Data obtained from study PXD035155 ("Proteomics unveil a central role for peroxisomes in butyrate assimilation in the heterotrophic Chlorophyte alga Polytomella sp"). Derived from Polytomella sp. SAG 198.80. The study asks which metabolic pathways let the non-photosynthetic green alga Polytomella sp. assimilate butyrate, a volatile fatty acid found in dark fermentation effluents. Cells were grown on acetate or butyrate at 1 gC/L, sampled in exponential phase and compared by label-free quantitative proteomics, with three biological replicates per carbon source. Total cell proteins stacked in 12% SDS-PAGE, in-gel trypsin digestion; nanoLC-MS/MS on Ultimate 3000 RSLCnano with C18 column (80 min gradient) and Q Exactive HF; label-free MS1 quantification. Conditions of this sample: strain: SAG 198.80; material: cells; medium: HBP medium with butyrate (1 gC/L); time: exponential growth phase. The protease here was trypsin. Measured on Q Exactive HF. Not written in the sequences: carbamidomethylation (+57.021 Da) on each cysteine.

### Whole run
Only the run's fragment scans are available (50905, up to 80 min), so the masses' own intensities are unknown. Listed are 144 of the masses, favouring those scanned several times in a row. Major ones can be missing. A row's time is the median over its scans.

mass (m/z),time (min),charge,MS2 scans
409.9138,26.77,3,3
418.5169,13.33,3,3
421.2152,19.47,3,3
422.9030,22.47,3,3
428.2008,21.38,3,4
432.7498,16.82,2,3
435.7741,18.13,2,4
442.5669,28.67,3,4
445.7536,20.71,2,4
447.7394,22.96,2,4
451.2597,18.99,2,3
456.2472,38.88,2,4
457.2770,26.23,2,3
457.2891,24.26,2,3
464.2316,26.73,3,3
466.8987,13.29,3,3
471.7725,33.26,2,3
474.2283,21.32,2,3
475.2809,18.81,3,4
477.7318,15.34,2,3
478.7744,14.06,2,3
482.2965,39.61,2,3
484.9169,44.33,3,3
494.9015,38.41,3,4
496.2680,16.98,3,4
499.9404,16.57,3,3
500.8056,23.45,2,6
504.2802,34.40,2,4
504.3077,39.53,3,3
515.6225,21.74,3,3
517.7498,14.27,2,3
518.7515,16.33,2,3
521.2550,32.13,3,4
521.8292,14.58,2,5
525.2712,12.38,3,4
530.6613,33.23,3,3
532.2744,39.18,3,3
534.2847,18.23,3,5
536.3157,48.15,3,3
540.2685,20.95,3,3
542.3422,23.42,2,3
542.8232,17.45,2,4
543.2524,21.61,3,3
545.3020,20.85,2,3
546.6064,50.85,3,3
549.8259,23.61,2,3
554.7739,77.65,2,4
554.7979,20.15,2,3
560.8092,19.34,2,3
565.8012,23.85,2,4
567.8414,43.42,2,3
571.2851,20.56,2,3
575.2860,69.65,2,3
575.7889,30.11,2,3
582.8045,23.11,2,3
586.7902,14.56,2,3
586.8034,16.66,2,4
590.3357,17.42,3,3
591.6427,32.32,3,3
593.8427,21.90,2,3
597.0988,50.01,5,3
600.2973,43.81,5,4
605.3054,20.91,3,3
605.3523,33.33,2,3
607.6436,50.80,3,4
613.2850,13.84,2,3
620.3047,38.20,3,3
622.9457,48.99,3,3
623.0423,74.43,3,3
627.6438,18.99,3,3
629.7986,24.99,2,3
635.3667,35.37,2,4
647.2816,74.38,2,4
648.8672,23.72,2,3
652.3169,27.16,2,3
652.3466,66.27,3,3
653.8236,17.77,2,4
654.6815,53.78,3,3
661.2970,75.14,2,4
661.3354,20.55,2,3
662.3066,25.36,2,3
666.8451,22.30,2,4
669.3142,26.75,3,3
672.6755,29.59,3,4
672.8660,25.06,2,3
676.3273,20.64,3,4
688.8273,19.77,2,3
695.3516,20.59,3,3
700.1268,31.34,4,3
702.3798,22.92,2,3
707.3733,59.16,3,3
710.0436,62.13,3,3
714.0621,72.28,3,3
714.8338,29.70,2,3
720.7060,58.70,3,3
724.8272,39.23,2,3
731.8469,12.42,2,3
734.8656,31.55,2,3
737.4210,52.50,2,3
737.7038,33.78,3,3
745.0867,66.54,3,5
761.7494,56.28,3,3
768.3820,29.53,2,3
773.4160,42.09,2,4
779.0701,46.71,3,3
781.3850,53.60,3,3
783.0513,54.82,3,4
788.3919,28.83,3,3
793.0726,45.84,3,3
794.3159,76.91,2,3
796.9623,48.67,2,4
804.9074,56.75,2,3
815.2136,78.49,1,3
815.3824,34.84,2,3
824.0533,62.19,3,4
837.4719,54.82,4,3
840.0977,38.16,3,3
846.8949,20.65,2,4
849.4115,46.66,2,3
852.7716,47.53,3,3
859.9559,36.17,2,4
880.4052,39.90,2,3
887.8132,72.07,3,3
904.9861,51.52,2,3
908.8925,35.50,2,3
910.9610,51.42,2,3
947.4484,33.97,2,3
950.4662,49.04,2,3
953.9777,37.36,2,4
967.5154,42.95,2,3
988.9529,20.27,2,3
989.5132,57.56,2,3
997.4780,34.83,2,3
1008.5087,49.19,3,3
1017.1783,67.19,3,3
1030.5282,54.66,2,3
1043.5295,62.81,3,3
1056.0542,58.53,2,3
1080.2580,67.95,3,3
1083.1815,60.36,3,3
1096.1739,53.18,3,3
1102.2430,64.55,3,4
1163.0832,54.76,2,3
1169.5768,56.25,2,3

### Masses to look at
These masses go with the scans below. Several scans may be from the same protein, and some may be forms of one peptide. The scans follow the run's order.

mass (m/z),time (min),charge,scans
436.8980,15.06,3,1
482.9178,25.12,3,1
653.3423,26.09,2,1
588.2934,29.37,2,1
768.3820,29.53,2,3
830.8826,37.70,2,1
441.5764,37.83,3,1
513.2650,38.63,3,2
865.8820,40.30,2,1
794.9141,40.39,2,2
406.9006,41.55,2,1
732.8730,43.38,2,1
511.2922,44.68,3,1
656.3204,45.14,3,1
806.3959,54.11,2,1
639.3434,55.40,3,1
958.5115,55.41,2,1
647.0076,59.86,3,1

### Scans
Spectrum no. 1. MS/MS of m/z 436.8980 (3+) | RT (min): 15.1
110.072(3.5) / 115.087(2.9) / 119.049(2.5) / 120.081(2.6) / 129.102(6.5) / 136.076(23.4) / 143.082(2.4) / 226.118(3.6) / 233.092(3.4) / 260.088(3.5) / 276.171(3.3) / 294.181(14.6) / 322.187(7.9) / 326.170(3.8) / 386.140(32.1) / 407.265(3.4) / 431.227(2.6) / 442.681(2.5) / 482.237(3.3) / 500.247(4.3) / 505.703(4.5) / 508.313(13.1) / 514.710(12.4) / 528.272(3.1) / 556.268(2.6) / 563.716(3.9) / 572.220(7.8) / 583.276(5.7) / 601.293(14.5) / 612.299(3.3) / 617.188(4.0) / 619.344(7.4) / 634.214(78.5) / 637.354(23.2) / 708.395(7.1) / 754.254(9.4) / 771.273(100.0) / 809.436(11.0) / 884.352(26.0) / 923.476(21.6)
Interpreted peaks: nothing assigned
Best hit: not identified

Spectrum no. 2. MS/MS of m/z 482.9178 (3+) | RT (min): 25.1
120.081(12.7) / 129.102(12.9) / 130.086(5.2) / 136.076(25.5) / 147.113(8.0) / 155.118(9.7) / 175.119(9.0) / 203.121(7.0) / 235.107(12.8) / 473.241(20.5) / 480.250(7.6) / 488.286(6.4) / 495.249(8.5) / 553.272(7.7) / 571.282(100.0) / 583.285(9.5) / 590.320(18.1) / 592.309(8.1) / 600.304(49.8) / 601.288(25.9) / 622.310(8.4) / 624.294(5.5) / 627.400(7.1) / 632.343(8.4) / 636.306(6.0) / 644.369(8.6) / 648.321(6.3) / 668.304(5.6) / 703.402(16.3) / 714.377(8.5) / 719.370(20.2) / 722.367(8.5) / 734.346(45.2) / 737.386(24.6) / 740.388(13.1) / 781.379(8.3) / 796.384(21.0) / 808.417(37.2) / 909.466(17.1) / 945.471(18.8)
Interpreted peaks:
  147.113 y1 +K
  495.249 y4 +ANY
  624.294 y5 +E
  737.386 y6 +I
  808.417 y7 +A
  945.471 y8 +H
  473.241 y8²⁺
  129.102 y1-H2O
  130.086 y1-NH3
  719.370 y6-H2O
  600.304 y11-NH3²⁺
  203.121 a2
  136.076 imm. Y
Best hit: VMSIAHAIEANYK (0.99)

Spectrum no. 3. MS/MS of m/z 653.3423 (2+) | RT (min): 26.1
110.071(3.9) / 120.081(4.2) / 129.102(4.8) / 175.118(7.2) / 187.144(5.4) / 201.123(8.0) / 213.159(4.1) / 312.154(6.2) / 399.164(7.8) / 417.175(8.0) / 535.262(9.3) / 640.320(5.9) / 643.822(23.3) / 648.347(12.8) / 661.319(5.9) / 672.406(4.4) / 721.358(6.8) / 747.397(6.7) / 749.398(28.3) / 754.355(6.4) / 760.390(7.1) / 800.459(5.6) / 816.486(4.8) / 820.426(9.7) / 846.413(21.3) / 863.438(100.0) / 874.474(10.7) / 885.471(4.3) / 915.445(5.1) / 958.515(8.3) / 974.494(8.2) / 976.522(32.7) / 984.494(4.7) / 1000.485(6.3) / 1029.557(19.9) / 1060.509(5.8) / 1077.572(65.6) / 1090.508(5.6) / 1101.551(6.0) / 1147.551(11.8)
Interpreted peaks:
  175.118 y1 +R
  535.262 y4 +QTM
  648.347 y5 +L
  749.398 y6 +T
  863.438 y7 +N
  976.522 y8 +I
  1077.572 y9 +T
  846.413 y7-NH3
  958.515 y8-H2O
  312.154 b3-H2O
  201.123 a2
Best hit: EVTINTLQTMR (0.99)

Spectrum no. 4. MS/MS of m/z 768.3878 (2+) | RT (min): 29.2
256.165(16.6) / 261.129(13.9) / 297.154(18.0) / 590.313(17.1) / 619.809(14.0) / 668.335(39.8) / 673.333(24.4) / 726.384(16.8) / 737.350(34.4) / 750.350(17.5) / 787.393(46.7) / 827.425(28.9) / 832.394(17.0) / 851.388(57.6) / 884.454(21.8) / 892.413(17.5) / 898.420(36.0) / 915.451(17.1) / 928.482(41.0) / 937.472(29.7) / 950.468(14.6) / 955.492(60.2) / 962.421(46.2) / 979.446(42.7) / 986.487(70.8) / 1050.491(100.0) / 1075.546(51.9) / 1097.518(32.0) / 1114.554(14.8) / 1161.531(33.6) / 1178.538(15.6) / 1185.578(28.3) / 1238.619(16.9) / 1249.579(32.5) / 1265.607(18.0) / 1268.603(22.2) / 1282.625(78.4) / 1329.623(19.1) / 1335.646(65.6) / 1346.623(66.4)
Interpreted peaks:
  726.384 y6
  827.425 y7 +T
  928.482 y8 +T
  1075.546 y9 +F
  1238.619 y10 +Y
  619.809 y10²⁺
  1335.646 y11 +P
  668.335 y11²⁺
Best hit: SLPYFTTHSDLVR (0.90)
Apparently also in the isolation window: VGVIGWGSQAPAQAQNM[Oxidation]QDSLK, 3+, precursor 767.71. Ions: b3 256.165, y5 590.313, y6 737.350, y7 851.388, b9 884.454, b10 955.492, y8 979.446, y10 1178.538, y11 1249.579, y12 1346.623

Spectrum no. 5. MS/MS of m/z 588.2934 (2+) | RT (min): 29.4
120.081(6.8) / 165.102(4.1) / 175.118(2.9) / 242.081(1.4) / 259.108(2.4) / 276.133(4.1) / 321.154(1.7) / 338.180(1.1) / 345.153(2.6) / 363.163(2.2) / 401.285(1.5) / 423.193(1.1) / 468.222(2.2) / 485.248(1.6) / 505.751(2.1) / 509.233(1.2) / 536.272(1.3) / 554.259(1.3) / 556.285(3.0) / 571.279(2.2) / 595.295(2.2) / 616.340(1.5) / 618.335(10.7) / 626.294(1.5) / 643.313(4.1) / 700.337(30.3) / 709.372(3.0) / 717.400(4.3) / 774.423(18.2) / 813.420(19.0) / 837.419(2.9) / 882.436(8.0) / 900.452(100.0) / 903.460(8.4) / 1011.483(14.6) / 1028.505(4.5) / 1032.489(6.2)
Interpreted peaks:
  175.118 y1 +R
  338.180 y2 +Y
  485.248 y3 +F
  556.285 y4 +A
  643.313 y5 +S
  700.337 y6 +G
  813.420 y7 +L
  900.452 y8 +S
  1028.505 y9 +Q
  276.133 b2 +FQ
  363.163 b3 +S
  321.154 y2-NH3
  468.222 y3-NH3
  626.294 y5-NH3
  882.436 y8-H2O
  1011.483 y9-NH3
  505.751 y9-H2O²⁺
  259.108 b2-NH3
  345.153 b3-H2O
  120.081 imm. F
Best hit: FQSLGSAFYR (0.99)

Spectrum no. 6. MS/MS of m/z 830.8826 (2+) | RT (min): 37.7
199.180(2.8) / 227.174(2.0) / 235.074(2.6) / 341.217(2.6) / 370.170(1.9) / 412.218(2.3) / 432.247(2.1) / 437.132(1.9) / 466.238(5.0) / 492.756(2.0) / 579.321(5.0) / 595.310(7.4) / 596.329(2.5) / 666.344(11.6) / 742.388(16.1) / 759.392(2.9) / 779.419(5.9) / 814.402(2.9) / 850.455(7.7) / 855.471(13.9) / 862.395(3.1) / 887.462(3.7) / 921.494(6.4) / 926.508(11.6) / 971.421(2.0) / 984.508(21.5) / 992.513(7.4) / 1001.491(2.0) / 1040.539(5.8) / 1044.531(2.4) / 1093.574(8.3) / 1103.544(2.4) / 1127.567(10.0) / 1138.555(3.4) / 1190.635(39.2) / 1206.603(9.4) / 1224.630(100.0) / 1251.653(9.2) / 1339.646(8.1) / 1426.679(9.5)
Interpreted peaks:
  466.238 y4
  579.321 y5 +L
  742.388 y6 +Y
  855.471 y7 +I
  926.508 y8 +A
  1040.539 y9 +N
  1127.567 y10 +S
  1224.630 y11 +P
  1339.646 y12 +D
  1426.679 y13 +S
  235.074 b2 +M[Oxidation]S
  437.132 b4 +SD
  1206.603 y11-H2O
  370.170 PSNA internal
Best hit: M[Oxidation]SSDPSNAIYLFSGR (0.99)

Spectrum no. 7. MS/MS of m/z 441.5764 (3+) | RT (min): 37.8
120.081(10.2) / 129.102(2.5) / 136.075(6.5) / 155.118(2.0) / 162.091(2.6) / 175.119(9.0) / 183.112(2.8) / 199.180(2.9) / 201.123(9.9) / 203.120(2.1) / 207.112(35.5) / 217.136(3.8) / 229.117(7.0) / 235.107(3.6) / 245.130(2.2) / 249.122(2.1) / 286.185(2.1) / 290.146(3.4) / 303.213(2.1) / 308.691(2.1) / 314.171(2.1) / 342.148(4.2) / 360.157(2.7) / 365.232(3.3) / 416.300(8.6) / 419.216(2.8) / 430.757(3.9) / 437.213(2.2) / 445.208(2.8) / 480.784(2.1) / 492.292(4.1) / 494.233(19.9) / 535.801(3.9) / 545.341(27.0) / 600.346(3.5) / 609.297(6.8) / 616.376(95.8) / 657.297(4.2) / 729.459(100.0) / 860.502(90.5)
Interpreted peaks:
  175.119 y1 +R
  303.213 y2 +K
  416.300 y3 +L
  545.341 y4 +E
  616.376 y5 +A
  308.691 y5²⁺
  729.459 y6 +L
  365.232 y6²⁺
  860.502 y7 +M
  430.757 y7²⁺
  235.107 b2 +SF
  286.185 y2-NH3
  535.801 y9-H2O²⁺
  445.208 b4-H2O
  207.112 a2
  201.123 EV-CO internal
  217.136 ML-CO internal
  229.117 EV internal
  245.130 ML internal
  314.171 LAE internal
  342.148 EVM-H2O internal
  360.157 EVM internal
  120.081 imm. F
Best hit: SFEVMLAELKR (0.99)

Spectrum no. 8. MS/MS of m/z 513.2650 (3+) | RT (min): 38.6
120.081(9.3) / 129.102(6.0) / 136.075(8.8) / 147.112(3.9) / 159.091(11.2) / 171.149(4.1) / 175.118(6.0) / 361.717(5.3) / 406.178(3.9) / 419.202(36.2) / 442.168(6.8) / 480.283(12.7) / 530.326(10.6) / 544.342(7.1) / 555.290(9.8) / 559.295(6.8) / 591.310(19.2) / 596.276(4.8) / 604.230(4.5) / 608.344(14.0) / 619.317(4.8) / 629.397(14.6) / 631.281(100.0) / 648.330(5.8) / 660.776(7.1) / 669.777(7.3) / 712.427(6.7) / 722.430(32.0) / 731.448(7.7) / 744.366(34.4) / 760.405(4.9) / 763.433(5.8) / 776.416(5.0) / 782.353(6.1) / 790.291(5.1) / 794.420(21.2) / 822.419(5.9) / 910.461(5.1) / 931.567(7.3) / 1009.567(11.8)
Interpreted peaks:
  147.112 y1 +K
  480.283 y4 +GYI
  608.344 y5 +Q
  794.420 y6 +W
  419.202 b3 +RFD
  631.281 b5 +PD
  744.366 b6 +L
  129.102 y1-H2O
  591.310 y5-NH3
  120.081 imm. F
  136.075 imm. Y
  159.091 imm. W
Best hit: RFDPDLWQGYIK (0.99)

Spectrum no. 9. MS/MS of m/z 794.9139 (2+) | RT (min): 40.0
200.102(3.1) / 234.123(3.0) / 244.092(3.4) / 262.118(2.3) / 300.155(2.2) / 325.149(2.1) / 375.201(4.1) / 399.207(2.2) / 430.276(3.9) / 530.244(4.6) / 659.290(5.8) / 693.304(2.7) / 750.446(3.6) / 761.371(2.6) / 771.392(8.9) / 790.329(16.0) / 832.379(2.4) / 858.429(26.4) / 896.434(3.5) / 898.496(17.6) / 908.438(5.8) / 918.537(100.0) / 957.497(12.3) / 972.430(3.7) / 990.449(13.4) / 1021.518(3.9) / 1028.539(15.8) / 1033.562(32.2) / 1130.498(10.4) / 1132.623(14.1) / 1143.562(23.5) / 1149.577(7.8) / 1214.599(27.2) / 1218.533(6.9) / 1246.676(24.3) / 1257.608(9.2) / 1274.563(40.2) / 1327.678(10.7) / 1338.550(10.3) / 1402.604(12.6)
Interpreted peaks:
  750.446 y6
  918.537 y8 +PA
  1033.562 y9 +D
  1132.623 y10 +V
  1246.676 y11 +N
  244.092 b2 +EN
  325.149 b3-H2O
Best hit: ENVNVDPAFLTITR (0.90)
Apparently also in the isolation window: AQADLIDWQGSGM[Oxidation]SIMEMSHR, 3+, precursor 793.69. Ions: b2 200.102, y3 399.207, y5 659.290, y6 790.329, y8 990.449, y12 1338.550

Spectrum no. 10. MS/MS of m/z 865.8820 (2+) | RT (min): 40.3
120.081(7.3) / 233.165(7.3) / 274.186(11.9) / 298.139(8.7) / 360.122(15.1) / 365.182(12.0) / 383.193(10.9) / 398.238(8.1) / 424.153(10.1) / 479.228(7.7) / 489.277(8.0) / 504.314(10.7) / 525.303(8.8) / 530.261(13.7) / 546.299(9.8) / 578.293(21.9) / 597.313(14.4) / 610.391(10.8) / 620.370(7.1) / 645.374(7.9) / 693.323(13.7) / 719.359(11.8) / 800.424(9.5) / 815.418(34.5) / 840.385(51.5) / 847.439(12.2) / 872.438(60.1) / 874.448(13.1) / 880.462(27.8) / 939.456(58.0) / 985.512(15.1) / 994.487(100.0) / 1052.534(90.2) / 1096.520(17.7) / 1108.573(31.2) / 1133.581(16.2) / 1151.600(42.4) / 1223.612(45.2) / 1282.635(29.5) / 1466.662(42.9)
Interpreted peaks:
  365.182 y3 +SMK
  479.228 y4 +N
  578.293 y5 +V
  693.323 y6 +D
  840.385 y7 +F
  939.456 y8 +V
  1052.534 y9 +L
  1151.600 y10 +V
  1133.581 y10-H2O
  120.081 imm. F
Best hit: GSDCCVLVFDVNSMK (0.99)

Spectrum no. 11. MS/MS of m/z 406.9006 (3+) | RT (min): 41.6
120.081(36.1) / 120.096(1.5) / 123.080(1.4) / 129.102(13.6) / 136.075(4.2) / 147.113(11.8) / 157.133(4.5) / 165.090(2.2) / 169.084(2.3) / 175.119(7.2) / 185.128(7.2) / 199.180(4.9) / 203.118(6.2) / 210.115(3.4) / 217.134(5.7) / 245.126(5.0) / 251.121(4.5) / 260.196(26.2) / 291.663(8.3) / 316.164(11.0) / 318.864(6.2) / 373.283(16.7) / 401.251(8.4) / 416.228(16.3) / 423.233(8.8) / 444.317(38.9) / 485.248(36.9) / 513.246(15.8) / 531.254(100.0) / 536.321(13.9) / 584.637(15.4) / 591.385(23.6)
Interpreted peaks:
  147.113 y1 +K
  260.196 y2 +I
  373.283 y3 +I
  444.317 y4 +A
  591.385 y5 +F
  416.228 b3 +KTW
  531.254 b4 +D
  129.102 y1-H2O
  513.246 b4-H2O
  157.133 AI-CO internal
  185.128 AI internal
  217.134 PF-CO internal
  245.126 PF internal
  316.164 PFA internal
  120.081 imm. F
Best hit: KTWDPFAIIK (0.99)

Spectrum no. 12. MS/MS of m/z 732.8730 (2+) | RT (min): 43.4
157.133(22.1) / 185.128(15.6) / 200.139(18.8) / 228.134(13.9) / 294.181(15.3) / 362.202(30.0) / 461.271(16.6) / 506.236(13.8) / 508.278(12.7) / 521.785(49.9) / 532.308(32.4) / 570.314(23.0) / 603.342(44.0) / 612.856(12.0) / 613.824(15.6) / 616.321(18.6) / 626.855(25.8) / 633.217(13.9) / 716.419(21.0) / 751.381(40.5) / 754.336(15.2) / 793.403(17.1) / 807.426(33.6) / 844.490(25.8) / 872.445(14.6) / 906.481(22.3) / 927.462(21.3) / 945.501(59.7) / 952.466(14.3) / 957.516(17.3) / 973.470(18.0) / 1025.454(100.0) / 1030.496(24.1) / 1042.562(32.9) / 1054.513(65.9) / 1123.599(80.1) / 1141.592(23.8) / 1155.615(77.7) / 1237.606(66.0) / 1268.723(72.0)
Interpreted peaks:
  294.181 y2 +FK
  508.278 y4 +DV
  754.336 y6 +DM
  1025.454 y9 +GVD
  1237.606 y11 +LV
  228.134 b2 +QV
  200.139 a2
Best hit: QVLVGVDDMDVFK (0.90)

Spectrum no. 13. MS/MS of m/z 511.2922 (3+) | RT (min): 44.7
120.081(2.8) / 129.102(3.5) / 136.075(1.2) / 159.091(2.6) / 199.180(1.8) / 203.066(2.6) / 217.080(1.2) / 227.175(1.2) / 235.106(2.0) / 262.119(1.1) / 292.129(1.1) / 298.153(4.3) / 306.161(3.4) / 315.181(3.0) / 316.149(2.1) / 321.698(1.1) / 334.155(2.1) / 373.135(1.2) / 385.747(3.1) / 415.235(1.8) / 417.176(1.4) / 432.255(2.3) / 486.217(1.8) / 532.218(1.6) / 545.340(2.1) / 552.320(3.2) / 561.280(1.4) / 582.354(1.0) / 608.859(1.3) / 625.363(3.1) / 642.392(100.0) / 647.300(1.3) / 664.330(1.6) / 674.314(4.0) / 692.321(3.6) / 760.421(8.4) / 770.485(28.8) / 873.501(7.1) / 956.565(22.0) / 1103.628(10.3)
Interpreted peaks: nothing assigned
Best hit: no reliable match

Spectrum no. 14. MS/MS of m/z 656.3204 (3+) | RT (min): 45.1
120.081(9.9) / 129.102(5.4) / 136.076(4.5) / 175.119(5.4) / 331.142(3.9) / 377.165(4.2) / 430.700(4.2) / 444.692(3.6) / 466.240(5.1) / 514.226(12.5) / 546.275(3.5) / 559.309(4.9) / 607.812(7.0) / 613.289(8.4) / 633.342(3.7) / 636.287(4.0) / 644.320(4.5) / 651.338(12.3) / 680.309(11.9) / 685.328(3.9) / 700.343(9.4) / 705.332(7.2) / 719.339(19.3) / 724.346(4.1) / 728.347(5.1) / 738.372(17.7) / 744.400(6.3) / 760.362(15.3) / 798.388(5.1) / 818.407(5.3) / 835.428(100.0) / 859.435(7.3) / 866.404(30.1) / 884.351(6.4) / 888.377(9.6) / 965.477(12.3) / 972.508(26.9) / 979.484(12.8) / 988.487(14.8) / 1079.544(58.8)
Interpreted peaks:
  175.119 y1 +R
  651.338 y5
  738.372 y6 +S
  835.428 y7 +P
  1079.544 y9 +PF
  331.142 b3 +CGI
  728.347 b6 +FLH
  888.377 b7 +C
  444.692 b7²⁺
  818.407 y7-NH3
  965.477 y8-NH3
  680.309 y11-NH3²⁺
  120.081 imm. F
Best hit: CGIFLHCPFPSSEIFR (0.90)

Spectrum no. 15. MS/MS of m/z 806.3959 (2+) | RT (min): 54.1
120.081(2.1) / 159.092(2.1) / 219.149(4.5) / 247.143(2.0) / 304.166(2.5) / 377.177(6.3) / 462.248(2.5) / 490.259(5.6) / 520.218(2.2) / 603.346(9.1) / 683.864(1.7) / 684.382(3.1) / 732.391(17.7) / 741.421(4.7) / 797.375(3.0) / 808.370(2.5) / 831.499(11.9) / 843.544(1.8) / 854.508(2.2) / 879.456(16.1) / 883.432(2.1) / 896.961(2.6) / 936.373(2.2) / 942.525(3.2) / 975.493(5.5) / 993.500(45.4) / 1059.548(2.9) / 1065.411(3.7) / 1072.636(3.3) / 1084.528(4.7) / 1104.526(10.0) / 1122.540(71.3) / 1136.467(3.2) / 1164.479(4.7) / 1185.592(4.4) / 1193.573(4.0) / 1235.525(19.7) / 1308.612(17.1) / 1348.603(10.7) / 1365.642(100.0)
Interpreted peaks:
  377.177 y3 +SDR
  490.259 y4 +I
  603.346 y5 +L
  732.391 y6 +E
  879.456 y7 +F
  993.500 y8 +N
  1308.612 y10 +WE
  1365.642 y11 +G
  247.143 b2 +VF
  304.166 b3 +G
  975.493 y8-H2O
  1348.603 y11-NH3
  1104.526 b9-H2O
  219.149 a2
  520.218 FGWE internal
  120.081 imm. F
  159.092 imm. W
Best hit: VFGWENFELISDR (0.99)

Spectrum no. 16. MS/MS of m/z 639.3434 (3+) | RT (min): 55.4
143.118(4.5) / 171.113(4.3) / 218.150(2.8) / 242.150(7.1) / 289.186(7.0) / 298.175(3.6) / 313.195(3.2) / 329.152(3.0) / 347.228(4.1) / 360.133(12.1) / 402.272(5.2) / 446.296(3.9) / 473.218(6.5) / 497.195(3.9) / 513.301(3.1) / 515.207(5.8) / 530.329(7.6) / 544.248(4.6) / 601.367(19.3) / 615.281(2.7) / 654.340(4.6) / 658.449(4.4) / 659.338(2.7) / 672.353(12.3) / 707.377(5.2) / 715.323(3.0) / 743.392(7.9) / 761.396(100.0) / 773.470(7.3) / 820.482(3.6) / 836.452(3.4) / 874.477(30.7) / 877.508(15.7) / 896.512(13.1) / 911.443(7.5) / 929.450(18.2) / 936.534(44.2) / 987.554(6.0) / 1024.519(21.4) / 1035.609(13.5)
Interpreted peaks:
  218.150 y2 +AK
  289.186 y3 +A
  402.272 y4 +I
  530.329 y5 +Q
  601.367 y6 +A
  761.396 y7 +C
  874.477 y8 +I
  987.554 y9 +L
  672.353 b6
  743.392 b7 +A
  929.450 b9 +AD
  513.301 y5-NH3
  298.175 b3-H2O
  654.340 b6-H2O
  911.443 b9-H2O
  1024.519 b10-H2O
  242.150 QI internal
  360.133 CAQ internal
  473.218 ICAQ internal
Best hit: ITTVQEAADLICAQIAAK (0.99)

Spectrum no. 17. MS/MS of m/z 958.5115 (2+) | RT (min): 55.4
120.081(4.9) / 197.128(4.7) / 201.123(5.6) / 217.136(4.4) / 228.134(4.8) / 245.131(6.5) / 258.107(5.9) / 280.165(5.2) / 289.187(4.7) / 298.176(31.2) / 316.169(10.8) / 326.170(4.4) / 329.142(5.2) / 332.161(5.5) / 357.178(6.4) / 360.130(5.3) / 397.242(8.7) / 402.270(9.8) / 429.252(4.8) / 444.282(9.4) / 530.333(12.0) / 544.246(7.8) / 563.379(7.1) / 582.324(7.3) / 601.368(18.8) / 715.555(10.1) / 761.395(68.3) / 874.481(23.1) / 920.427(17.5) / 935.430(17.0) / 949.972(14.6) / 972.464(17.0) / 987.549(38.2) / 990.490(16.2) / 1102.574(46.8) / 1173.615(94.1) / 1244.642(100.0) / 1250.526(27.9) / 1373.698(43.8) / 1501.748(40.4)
Same neutral mass as scan 16, in a different charge state and at about the same time. Recurring here: scan 16's y3, y4, y5, y6, y7, y8 and y9.
Interpreted peaks:
  289.187 y3 +AAK
  402.270 y4 +I
  530.333 y5 +Q
  601.368 y6 +A
  761.395 y7 +C
  874.481 y8 +I
  987.549 y9 +L
  1102.574 y10 +D
  1173.615 y11 +A
  1373.698 y13 +EA
  1501.748 y14 +Q
  201.123 y2-NH3
  197.128 b2-H2O
  298.176 b3-H2O
  397.242 b4-H2O
  228.134 VQ internal
  258.107 QE internal
  329.142 QEA internal
  357.178 VQE internal
  360.130 CAQ internal
Best hit: ITTVQEAADLICAQIAAK (0.99)

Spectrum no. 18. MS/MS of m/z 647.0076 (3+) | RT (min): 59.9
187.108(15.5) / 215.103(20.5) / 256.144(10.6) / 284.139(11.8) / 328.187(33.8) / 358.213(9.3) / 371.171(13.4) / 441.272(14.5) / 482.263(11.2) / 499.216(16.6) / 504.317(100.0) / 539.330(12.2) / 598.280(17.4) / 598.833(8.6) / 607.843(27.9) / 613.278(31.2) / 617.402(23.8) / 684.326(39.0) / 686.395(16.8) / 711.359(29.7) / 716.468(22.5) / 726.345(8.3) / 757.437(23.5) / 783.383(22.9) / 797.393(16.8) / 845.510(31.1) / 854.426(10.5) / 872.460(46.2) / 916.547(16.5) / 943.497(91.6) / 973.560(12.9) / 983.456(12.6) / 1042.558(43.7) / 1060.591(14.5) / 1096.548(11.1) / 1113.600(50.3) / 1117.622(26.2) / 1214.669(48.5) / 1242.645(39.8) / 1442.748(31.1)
Interpreted peaks:
  539.330 y5
  686.395 y6 +F
  757.437 y7 +A
  872.460 y8 +D
  943.497 y9 +A
  1042.558 y10 +V
  1113.600 y11 +A
  1242.645 y12 +E
  1442.748 y14 +SI
  371.171 PWS internal
Best hit: VNPWSIEAVADAFHAAIK (0.99)

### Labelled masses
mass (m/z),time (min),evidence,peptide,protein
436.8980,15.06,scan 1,not assigned,-
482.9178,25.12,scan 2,VMSIAHAIEANYK,dihydropyrimidine dehydrogenase (NADP(+)) (A0A7S0VCA2)
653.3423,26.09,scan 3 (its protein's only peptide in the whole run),EVTINTLQTMR,Uncharacterized protein (A0A7S0VQ52) (rests on one peptide)
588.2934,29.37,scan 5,FQSLGSAFYR,Uncharacterized protein (A0A7S0VBD7)
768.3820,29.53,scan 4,SLPYFTTHSDLVR,dihydropyrimidine dehydrogenase (NADP(+)) (A0A7S0VCA2)
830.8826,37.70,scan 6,M[Oxidation]SSDPSNAIYLFSGR,"Alpha,alpha-trehalose-phosphate synthase (UDP-forming) (A0A7S0VJU0)"
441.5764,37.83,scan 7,SFEVMLAELKR,dihydropyrimidine dehydrogenase (NADP(+)) (A0A7S0VCA2)
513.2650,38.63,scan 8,RFDPDLWQGYIK,"Alpha,alpha-trehalose-phosphate synthase (UDP-forming) (A0A7S0VJU0)"
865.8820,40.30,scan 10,GSDCCVLVFDVNSMK,Uncharacterized protein (A0A7S0VBD7)
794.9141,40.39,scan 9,ENVNVDPAFLTITR,Uncharacterized protein (A0A7S0VBD7)
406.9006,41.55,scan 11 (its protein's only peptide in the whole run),KTWDPFAIIK,KRR1 small subunit processome component (A0A7S0UKS7) (rests on one peptide)
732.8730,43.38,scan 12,QVLVGVDDMDVFK,"Alpha,alpha-trehalose-phosphate synthase (UDP-forming) (A0A7S0VJU0)"
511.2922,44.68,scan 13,not assigned,-
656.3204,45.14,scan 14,CGIFLHCPFPSSEIFR,"Alpha,alpha-trehalose-phosphate synthase (UDP-forming) (A0A7S0VJU0)"
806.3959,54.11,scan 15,VFGWENFELISDR,dihydropyrimidine dehydrogenase (NADP(+)) (A0A7S0VCA2)
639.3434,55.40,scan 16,ITTVQEAADLICAQIAAK,Acyl carrier protein (A6XGU0)
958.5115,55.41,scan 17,ITTVQEAADLICAQIAAK,Acyl carrier protein (A6XGU0)
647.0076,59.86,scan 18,VNPWSIEAVADAFHAAIK,"Alpha,alpha-trehalose-phosphate synthase (UDP-forming) (A0A7S0VJU0)"

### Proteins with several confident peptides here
- Scans 2, 4, 7 and 15: 4 peptides of dihydropyrimidine dehydrogenase (NADP(+)) (PPAR00522_LOCUS17979, A0A7S0VCA2, Polytomella parva). These scans cover residues 117-140, 290-302 and 371-383 of its 420 residues.
- Scans 5, 9 and 10: 3 peptides of Uncharacterized protein (PPAR00522_LOCUS17207, A0A7S0VBD7, Polytomella parva). These scans cover residues 69-93 and 160-173 of its 207 residues.
- Scans 6, 8, 12, 14 and 18: 5 peptides of Alpha,alpha-trehalose-phosphate synthase (UDP-forming) (PPAR00522_LOCUS19753, A0A7S0VJU0, Polytomella parva). These scans cover residues 162-173, 216-231, 326-338, 478-495 and 635-649 of its 950 residues.